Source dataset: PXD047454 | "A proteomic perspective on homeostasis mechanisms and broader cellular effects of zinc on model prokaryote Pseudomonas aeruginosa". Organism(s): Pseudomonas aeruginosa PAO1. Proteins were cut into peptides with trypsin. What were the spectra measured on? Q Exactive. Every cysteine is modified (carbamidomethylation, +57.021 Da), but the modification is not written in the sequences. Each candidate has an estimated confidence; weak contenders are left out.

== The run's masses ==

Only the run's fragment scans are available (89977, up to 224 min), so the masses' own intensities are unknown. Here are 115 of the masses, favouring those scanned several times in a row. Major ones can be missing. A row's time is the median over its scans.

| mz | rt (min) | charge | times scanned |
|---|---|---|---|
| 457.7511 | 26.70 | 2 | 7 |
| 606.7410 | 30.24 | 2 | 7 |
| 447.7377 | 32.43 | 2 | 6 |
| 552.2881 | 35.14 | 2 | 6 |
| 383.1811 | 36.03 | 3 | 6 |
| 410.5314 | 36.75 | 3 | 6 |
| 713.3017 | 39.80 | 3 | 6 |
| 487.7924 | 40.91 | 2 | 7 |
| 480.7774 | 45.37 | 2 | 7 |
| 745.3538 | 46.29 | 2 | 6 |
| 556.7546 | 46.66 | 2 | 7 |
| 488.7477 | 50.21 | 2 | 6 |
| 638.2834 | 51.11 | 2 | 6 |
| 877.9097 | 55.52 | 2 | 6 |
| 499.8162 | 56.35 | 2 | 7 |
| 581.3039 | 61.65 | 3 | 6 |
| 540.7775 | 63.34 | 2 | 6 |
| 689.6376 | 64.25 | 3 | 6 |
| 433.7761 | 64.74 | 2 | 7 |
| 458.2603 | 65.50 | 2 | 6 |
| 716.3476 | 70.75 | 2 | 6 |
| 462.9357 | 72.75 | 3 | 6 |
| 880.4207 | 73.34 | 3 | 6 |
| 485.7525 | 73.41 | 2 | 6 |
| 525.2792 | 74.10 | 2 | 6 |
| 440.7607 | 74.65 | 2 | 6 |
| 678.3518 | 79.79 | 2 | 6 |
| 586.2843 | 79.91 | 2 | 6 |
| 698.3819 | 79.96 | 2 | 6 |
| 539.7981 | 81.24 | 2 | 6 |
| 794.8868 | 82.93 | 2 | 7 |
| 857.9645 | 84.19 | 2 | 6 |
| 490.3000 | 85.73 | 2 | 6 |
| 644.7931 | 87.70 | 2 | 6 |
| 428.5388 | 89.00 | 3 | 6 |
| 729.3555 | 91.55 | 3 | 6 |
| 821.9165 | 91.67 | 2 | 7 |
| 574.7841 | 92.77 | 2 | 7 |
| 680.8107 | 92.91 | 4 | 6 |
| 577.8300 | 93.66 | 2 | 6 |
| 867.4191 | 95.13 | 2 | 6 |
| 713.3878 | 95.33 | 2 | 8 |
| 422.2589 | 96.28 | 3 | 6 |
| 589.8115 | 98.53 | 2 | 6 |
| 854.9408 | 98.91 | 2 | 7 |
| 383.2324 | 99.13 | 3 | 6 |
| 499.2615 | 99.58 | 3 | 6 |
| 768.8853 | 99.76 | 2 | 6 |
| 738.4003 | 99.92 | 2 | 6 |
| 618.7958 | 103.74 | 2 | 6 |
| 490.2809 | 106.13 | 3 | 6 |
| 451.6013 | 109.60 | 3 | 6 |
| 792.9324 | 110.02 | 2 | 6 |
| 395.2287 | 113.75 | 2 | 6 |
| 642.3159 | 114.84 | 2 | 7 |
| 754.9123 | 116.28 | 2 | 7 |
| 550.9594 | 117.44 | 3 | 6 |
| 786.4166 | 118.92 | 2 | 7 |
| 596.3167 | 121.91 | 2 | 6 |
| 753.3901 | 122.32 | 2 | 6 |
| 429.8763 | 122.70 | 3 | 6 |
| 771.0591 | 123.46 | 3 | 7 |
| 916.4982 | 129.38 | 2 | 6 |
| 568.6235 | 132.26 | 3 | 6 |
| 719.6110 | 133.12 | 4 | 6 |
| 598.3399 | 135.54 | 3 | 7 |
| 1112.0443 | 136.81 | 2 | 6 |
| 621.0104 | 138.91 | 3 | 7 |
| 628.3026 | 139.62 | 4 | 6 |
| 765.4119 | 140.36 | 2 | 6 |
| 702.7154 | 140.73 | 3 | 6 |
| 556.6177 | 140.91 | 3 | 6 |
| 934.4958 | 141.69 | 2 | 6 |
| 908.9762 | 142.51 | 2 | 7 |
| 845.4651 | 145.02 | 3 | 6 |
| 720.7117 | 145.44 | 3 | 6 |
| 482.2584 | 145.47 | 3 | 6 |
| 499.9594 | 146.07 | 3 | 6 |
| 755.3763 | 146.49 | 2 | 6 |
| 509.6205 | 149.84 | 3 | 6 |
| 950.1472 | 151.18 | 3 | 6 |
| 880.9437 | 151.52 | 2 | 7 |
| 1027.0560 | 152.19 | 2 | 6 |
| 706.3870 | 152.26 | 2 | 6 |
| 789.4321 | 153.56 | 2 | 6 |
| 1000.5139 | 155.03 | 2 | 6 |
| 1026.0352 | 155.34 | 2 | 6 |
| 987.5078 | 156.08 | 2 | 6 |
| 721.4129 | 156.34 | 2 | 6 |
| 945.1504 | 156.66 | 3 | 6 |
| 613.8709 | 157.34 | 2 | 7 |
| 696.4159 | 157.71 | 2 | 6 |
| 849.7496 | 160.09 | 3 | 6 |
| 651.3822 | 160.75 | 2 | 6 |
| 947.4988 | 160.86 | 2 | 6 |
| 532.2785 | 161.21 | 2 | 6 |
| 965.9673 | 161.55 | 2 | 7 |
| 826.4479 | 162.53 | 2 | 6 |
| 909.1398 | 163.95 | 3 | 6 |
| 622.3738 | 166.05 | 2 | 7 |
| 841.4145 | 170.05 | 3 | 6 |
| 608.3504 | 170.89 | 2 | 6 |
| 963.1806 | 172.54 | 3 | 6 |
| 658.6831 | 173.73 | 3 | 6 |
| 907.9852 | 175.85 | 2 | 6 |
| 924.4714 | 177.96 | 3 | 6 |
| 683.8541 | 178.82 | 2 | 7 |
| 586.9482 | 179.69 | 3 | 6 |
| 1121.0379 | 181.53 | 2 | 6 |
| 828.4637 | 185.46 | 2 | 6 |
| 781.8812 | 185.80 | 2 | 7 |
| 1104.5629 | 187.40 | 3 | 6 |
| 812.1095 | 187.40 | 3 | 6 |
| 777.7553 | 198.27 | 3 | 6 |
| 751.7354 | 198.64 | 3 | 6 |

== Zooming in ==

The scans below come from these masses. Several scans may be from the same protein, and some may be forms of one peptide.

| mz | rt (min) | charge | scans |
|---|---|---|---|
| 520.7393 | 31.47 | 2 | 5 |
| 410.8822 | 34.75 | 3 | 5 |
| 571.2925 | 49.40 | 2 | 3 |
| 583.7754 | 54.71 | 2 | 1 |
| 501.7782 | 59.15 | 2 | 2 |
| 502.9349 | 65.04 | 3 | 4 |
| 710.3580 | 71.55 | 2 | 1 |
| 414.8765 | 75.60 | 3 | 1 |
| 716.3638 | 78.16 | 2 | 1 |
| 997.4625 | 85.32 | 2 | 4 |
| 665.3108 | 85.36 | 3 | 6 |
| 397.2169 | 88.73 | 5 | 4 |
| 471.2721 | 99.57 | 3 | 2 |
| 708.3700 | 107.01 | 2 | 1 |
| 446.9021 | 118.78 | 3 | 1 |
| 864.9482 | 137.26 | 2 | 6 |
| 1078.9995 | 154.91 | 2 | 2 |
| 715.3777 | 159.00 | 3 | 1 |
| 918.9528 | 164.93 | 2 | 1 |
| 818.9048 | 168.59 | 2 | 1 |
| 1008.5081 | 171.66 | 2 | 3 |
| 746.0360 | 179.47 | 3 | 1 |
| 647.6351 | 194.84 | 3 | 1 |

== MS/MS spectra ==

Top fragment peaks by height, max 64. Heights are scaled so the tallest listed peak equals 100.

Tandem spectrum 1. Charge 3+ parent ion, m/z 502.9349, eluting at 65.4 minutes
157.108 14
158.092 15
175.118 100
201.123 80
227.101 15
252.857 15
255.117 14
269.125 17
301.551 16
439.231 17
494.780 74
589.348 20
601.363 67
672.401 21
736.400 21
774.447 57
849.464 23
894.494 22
Interpreted peaks: no ion series assigned
Suggested sequence: not identified

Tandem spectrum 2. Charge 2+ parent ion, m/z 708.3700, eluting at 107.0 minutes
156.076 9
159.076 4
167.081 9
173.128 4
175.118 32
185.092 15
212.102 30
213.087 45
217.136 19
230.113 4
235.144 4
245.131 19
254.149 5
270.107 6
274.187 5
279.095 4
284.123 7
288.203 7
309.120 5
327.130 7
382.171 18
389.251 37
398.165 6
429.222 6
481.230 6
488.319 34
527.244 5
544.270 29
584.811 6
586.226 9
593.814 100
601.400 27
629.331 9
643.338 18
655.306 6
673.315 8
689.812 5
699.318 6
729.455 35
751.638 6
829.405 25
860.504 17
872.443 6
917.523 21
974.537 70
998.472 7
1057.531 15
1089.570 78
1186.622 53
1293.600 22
Interpreted peaks: 175.118: y1 | 288.203: y2 | 389.251: y3 | 488.319: y4 | 601.400: y5 | 729.455: y6 | 860.504: y7 | 917.523: y8 | 974.537: y9 | 1089.570: y10 | 1186.622: y11 | 593.814: y11^2 | 629.331: y12^2 | 159.076: b2 | 230.113: b3 | 584.811: y11-H2O^2 | 212.102: b3-H2O | 185.092: internal-PD-CO | 213.087: internal-PD | 270.107: internal-PDG | 284.123: internal-APD | 327.130: internal-PDGG | 586.226: internal-PDGGMQ
Suggested sequence: ASAPDGGMQIVTIR (near certain)

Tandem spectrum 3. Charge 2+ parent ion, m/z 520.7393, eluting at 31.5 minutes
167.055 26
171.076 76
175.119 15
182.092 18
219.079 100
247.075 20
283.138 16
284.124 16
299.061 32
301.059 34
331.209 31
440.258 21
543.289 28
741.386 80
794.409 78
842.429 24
Interpreted peaks: no ion series assigned
Suggested sequence: no peptide assigned

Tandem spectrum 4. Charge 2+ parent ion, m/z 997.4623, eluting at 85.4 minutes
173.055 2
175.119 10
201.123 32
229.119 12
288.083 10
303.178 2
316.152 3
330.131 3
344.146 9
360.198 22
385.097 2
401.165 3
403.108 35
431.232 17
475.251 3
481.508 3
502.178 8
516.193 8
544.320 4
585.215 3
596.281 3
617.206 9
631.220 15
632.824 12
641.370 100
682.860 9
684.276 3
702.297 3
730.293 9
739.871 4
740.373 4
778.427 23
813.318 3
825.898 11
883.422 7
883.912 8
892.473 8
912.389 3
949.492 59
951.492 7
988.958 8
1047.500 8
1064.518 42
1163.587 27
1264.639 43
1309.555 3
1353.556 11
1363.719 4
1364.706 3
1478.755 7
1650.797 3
Interpreted peaks: 175.119: y1 | 303.178: y2 | 360.198: y3 | 431.232: y4 | 544.320: y5 | 641.370: y6 | 778.427: y7 | 892.473: y8 | 949.492: y9 | 475.251: y9^2 | 1064.518: y10 | 1163.587: y11 | 1264.639: y12 | 632.824: y12^2 | 1363.719: y13 | 739.871: y14^2 | 1650.797: y16 | 825.898: y16^2 | 229.119: b2 | 344.146: b3 | 401.165: b4 | 516.193: b5 | 631.220: b6 | 730.293: b7 | 1353.556: b13 | 1047.500: y10-NH3 | 813.318: b8-H2O | 912.389: b9-H2O | 201.123: a2 | 316.152: a3 | 702.297: a7 | 988.958: p-NH3^2 | 173.055: internal-DG | 288.083: internal-DGD | 330.131: internal-DDV | 403.108: internal-DGDD | 740.373: y14^2 M+1
Suggested sequence: DIDGDDVTVDGNHPLAGQR (near certain)

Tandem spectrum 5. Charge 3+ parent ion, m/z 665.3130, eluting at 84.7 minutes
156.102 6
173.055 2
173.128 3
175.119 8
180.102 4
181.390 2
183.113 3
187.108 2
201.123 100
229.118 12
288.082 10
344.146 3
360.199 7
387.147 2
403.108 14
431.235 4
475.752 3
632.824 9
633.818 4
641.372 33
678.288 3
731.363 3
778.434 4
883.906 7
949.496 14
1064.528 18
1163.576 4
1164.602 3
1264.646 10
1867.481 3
The same neutral mass as scan 4, at another charge. The peaks in common include that scan's y3, y4, y6, y7, y9, y10, y12 and y12^2.
Interpreted peaks: 175.119: y1 | 360.199: y3 | 431.235: y4 | 641.372: y6 | 778.434: y7 | 949.496: y9 | 1064.528: y10 | 1264.646: y12 | 632.824: y12^2 | 229.118: b2 | 344.146: b3 | 731.363: y14-NH3^2 | 201.123: a2 | 173.055: internal-DG | 288.082: internal-DGD | 403.108: internal-DGDD
Suggested sequence: DIDGDDVTVDGNHPLAGQR (near certain)

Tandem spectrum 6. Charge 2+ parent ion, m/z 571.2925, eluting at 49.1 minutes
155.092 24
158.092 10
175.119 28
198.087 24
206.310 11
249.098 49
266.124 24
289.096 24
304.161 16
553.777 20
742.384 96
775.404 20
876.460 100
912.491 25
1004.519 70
Interpreted peaks: 175.119: y1 | 304.161: y2 | 775.404: y6 | 876.460: y7 | 1004.519: y8 | 266.124: b2 | 158.092: y1-NH3 | 249.098: b2-NH3
Suggested sequence: HQTMLINER (near certain)

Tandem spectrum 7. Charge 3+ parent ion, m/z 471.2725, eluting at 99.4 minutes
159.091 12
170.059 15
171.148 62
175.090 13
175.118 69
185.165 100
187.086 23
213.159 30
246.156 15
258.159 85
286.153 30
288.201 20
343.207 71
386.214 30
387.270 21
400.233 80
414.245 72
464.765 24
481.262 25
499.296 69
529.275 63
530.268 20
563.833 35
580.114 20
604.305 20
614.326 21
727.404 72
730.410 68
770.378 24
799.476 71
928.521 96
Interpreted peaks: 175.118: y1 | 246.156: y2 | 400.233: y4 | 799.476: y8 | 928.521: y9 | 464.765: y9^2 | 563.833: y11^2 | 286.153: b2 | 258.159: a2 | 159.091: imm(W)
Suggested sequence: VWVVEGTLKPGAR (near certain)
Probable co-eluting peptide: VLIDIPNR (2+), giving 213.159: b2 | 386.214: y3 | 499.296: y4 | 614.326: y5 | 727.404: y6

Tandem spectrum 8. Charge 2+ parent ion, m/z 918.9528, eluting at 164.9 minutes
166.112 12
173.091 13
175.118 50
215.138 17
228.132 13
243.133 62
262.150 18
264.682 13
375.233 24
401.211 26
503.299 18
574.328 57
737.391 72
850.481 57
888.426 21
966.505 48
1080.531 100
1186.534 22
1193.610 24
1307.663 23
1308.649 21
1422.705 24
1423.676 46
Interpreted peaks: 175.118: y1 | 262.150: y2 | 375.233: y3 | 503.299: y4 | 574.328: y5 | 737.391: y6 | 850.481: y7 | 1080.531: y9 | 1193.610: y10 | 1307.663: y11 | 243.133: b2 | 215.138: a2 | 173.091: internal-TA | 228.132: internal-NL
Suggested sequence: IETADNLDDLYAQLSR (near certain)

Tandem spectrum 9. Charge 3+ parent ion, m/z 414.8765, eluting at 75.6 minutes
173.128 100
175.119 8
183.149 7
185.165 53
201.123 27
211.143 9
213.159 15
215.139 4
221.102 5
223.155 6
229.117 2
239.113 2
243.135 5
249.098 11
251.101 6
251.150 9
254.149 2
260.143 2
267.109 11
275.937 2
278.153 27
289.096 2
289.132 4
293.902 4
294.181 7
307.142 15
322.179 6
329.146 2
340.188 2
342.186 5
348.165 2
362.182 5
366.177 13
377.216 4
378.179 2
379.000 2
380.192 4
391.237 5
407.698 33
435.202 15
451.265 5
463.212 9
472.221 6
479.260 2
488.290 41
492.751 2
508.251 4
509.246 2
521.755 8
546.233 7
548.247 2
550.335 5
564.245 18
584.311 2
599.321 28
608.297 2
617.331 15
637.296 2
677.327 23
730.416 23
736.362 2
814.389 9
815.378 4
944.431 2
Interpreted peaks: no ion series assigned
Suggested sequence: no confident match

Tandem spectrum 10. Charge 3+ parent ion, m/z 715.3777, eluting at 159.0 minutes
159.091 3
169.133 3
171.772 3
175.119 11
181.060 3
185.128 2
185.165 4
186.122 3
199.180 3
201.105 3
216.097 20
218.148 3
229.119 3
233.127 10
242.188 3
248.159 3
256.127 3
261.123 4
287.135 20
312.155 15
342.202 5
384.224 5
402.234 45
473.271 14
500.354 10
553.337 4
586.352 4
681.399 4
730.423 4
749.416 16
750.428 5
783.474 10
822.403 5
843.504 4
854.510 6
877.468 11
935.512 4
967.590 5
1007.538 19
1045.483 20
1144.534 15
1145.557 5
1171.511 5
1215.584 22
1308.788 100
Interpreted peaks: 248.159: y2 | 402.234: y4 | 473.271: y5 | 586.352: y6 | 749.416: y7 | 877.468: y8 | 242.188: b2 | 553.337: b5 | 1007.538: b9 | 384.224: y4-H2O | 256.127: internal-PGT | 312.155: internal-PVD | 159.091: imm(W)
Suggested sequence: KLPVDPWGNPYQYLAPGTK (near certain)

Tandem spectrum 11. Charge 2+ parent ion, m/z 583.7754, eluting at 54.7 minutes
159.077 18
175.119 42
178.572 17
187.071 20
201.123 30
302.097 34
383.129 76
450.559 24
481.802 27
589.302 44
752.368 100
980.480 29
Interpreted peaks: 175.119: y1 | 589.302: y5 | 752.368: y6 | 980.480: y8 | 187.071: b2 | 302.097: b3 | 159.077: a2
Suggested sequence: GEDIYNNVSR (near certain)

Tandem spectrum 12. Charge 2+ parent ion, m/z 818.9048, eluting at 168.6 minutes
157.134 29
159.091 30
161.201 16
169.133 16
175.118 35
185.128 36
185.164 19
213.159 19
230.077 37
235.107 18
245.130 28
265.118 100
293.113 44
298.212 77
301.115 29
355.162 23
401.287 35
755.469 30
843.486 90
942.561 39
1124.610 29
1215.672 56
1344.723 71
Interpreted peaks: 175.118: y1 | 401.287: y3 | 843.486: y7 | 942.561: y8 | 1215.672: y11 | 1344.723: y12 | 293.113: b2 | 265.118: a2
Suggested sequence: YEESDAVEVVDLLR (very likely)

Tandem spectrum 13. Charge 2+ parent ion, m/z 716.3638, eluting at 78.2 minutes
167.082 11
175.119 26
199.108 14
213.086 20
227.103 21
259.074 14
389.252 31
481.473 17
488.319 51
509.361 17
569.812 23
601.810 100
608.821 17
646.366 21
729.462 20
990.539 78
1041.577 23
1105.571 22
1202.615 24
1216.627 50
Relative to scan 2, this peptide measures about 15.99 Da heavier. The peaks in common include scan 2's y1, y3, y4 and y6. Moved by the same mass, divided by the ion's charge: that scan's y9 to 990.539, y10 to 1105.571, y11 to 1202.615, y11^2 to 601.810.
Interpreted peaks: 175.119: y1 | 389.252: y3 | 488.319: y4 | 729.462: y6 | 990.539: y9 | 1105.571: y10 | 1202.615: y11 | 601.810: y11^2 | 569.812: y11-CH4SO^2 | 213.086: internal-PD
Suggested sequence: ASAPDGGM(ox)QIVTIR (near certain)

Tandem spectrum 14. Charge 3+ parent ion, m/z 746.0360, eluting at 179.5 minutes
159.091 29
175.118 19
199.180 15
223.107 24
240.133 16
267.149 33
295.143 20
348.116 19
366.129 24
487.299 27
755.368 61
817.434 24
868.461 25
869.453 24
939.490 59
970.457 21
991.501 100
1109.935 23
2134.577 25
Interpreted peaks: no ion series assigned
Suggested sequence: unassigned

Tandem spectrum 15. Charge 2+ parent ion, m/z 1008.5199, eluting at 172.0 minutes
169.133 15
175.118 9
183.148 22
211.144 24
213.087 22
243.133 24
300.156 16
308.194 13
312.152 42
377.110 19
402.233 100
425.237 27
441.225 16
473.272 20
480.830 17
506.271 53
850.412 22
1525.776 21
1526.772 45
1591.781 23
Interpreted peaks: 402.233: y4 | 473.272: y5 | 1591.781: y14 | 211.144: b2 | 425.237: b4 | 183.148: a2 | 213.087: internal-DP | 312.152: internal-PVD
Suggested sequence: LPVDPWGNPYQYLAPGTK (toss-up)

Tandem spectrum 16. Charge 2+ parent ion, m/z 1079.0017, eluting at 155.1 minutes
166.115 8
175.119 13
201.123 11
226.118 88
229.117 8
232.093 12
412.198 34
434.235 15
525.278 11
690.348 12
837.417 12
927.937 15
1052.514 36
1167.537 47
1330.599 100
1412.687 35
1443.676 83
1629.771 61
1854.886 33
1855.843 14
Interpreted peaks: 175.119: y1 | 434.235: y4 | 690.348: y7 | 837.417: y8 | 1052.514: y10 | 1167.537: y11 | 1330.599: y12 | 1443.676: y13 | 1629.771: y14 | 1854.886: y16 | 927.937: y16^2 | 232.093: b3 | 226.118: internal-PQ | 412.198: internal-PQW | 525.278: internal-PQWL
Suggested sequence: SGSAPQWLYDNTFANATSAR (near certain)

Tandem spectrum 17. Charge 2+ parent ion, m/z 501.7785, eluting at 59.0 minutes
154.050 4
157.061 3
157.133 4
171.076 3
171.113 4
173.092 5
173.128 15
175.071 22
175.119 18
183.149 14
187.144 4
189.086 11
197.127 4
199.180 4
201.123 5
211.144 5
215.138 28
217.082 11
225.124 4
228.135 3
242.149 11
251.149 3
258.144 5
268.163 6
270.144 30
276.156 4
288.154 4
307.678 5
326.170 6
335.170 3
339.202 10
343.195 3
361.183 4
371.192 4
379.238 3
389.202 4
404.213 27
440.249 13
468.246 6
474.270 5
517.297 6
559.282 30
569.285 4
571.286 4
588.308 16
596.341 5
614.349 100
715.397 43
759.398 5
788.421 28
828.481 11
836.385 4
Interpreted peaks: 276.156: y2 | 404.213: y4 | 517.297: y5 | 614.349: y6 | 307.678: y6^2 | 715.397: y7 | 828.481: y8 | 175.071: b2 | 288.154: b3 | 389.202: b4 | 258.144: y2-H2O | 596.341: y6-H2O | 157.061: b2-H2O | 270.144: b3-H2O | 371.192: b4-H2O | 468.246: b5-H2O | 171.113: internal-LG | 173.128: internal-SL-CO | 183.149: internal-PL-CO | 187.144: internal-LT-CO | 197.127: internal-LT-H2O | 201.123: internal-SL | 211.144: internal-PL | 215.138: internal-LT | 242.149: internal-LGA | 268.163: internal-PLG | 339.202: internal-PLGA
Suggested sequence: SSLTPLGAEK (near certain)

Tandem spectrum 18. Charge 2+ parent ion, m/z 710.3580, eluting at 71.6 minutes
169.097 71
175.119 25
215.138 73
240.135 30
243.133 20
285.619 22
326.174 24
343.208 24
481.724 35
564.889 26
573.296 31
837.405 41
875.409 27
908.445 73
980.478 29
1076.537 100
Interpreted peaks: 175.119: y1 | 343.208: y3 | 573.296: y5 | 837.405: y7 | 908.445: y8 | 1076.537: y10 | 243.133: b2 | 326.174: b3-H2O | 215.138: a2 | 169.097: internal-PA | 240.135: internal-PAA
Suggested sequence: ELTPAATYTEPAR (near certain)

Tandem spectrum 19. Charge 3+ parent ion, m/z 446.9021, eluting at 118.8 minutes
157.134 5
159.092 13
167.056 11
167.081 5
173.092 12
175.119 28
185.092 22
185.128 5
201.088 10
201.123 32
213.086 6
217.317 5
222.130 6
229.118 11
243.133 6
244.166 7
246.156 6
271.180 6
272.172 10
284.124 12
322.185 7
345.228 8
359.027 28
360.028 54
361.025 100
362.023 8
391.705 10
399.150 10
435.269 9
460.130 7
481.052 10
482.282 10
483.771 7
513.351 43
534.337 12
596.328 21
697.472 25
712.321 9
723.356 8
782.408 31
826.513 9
Interpreted peaks: 175.119: y1 | 246.156: y2 | 345.228: y3 | 482.282: y4 | 596.328: y5 | 782.408: y6 | 391.705: y6^2 | 483.771: y8^2 | 159.092: imm(W)
Suggested sequence: SGVEALWNHVAR (near certain)

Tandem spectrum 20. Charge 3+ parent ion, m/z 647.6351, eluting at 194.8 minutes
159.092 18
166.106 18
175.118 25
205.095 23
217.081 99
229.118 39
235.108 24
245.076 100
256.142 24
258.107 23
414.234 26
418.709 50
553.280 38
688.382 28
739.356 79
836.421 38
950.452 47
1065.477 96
Interpreted peaks: no ion series assigned
Suggested sequence: no peptide assigned

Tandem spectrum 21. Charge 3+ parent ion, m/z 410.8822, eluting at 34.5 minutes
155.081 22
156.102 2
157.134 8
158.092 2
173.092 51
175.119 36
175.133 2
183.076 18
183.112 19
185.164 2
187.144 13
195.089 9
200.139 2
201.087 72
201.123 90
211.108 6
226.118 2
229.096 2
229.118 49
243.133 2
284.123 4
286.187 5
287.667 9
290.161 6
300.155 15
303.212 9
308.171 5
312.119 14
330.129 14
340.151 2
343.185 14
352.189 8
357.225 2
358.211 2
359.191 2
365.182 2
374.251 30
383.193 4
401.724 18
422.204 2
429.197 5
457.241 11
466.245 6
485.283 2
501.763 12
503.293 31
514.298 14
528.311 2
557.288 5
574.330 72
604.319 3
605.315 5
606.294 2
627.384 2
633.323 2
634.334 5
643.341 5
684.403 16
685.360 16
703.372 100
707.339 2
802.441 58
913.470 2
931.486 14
Interpreted peaks: no ion series assigned
Suggested sequence: none found

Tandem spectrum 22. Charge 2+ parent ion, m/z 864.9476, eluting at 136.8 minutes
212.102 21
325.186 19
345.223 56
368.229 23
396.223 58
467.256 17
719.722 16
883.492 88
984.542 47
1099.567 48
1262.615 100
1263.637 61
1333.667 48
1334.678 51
Interpreted peaks: 345.223: y3 | 883.492: y9 | 984.542: y10 | 1099.567: y11 | 1262.615: y12 | 1333.667: y13 | 396.223: b4 | 467.256: b5 | 368.229: a4 | 212.102: internal-PN | 325.186: internal-PNL | 1334.678: y13 M+1
Suggested sequence: APNLAYDTPIAAADGLR (very likely)

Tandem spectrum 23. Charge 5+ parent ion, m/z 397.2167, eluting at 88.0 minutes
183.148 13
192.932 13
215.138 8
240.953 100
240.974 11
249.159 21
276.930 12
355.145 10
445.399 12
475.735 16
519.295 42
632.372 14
Interpreted peaks: 519.295: y5 | 632.372: y6
Suggested sequence: (ac)-MTSPHIRDAVISLLMAGK (toss-up)

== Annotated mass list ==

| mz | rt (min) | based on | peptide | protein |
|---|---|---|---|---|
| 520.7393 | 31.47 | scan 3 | unknown | - |
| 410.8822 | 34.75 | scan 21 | unknown | - |
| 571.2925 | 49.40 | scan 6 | HQTMLINER | PA5148 |
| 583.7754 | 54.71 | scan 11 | GEDIYNNVSR | PA5148 |
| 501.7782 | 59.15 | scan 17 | SSLTPLGAEK | DUF1329 domain-containing protein (Q9HZC7) |
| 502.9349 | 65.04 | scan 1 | unknown | - |
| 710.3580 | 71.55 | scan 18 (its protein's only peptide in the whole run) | ELTPAATYTEPAR | TIGR03862 family flavoprotein (Q9HX67) (rests on one peptide) |
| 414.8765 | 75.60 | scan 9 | unknown | - |
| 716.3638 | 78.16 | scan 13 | ASAPDGGM(ox)QIVTIR | slyD |
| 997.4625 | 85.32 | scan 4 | DIDGDDVTVDGNHPLAGQR | slyD |
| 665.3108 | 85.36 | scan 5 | DIDGDDVTVDGNHPLAGQR | slyD |
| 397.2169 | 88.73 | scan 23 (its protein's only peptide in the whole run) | (ac)-MTSPHIRDAVISLLMAGK (uncertain) | Chromosome partition protein Smc (A0A9P1R9L2), if the peptide is right (rests on one peptide) |
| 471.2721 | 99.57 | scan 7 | VWVVEGTLKPGAR | DUF1329 domain-containing protein (Q9HZC7) |
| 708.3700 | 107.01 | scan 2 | ASAPDGGMQIVTIR | slyD |
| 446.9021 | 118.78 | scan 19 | SGVEALWNHVAR | DUF1329 domain-containing protein (Q9HZC7) |
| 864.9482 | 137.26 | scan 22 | APNLAYDTPIAAADGLR | DUF1329 domain-containing protein (Q9HZC7) |
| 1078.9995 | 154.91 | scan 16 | SGSAPQWLYDNTFANATSAR | DUF1329 domain-containing protein (Q9HZC7) |
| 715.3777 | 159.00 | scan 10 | KLPVDPWGNPYQYLAPGTK | xcpT |
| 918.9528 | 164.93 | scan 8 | IETADNLDDLYAQLSR | mltF |
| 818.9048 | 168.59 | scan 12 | YEESDAVEVVDLLR | mltF |
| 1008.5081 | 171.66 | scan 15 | LPVDPWGNPYQYLAPGTK (uncertain) | xcpT, if the peptide is right |
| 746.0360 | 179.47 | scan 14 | unknown | - |
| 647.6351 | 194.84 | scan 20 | unknown | - |

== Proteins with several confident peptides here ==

- Scans 2, 4, 5 and 13: 2 peptides of Peptidyl-prolyl cis-trans isomerase (slyD, Q9I5A3). These scans cover residues 98-130 of its 161 residues.
- Scans 6 and 11: 2 peptides of Probable Fe(2+)-trafficking protein (PA5148, Q9HU36). These scans cover residues 27-36 and 45-53 of its 90 residues.
- Scans 7, 16, 17, 19 and 22: 5 peptides of DUF1329 domain-containing protein (PA3081, Q9HZC7). These scans cover residues 35-44, 122-141, 163-174, 268-284 and 346-358 of its 455 residues.
- Scans 8 and 12: 2 peptides of Membrane-bound lytic murein transglycosylase F (mltF, Q9HXN1). These scans cover residues 84-99 and 177-190 of its 490 residues.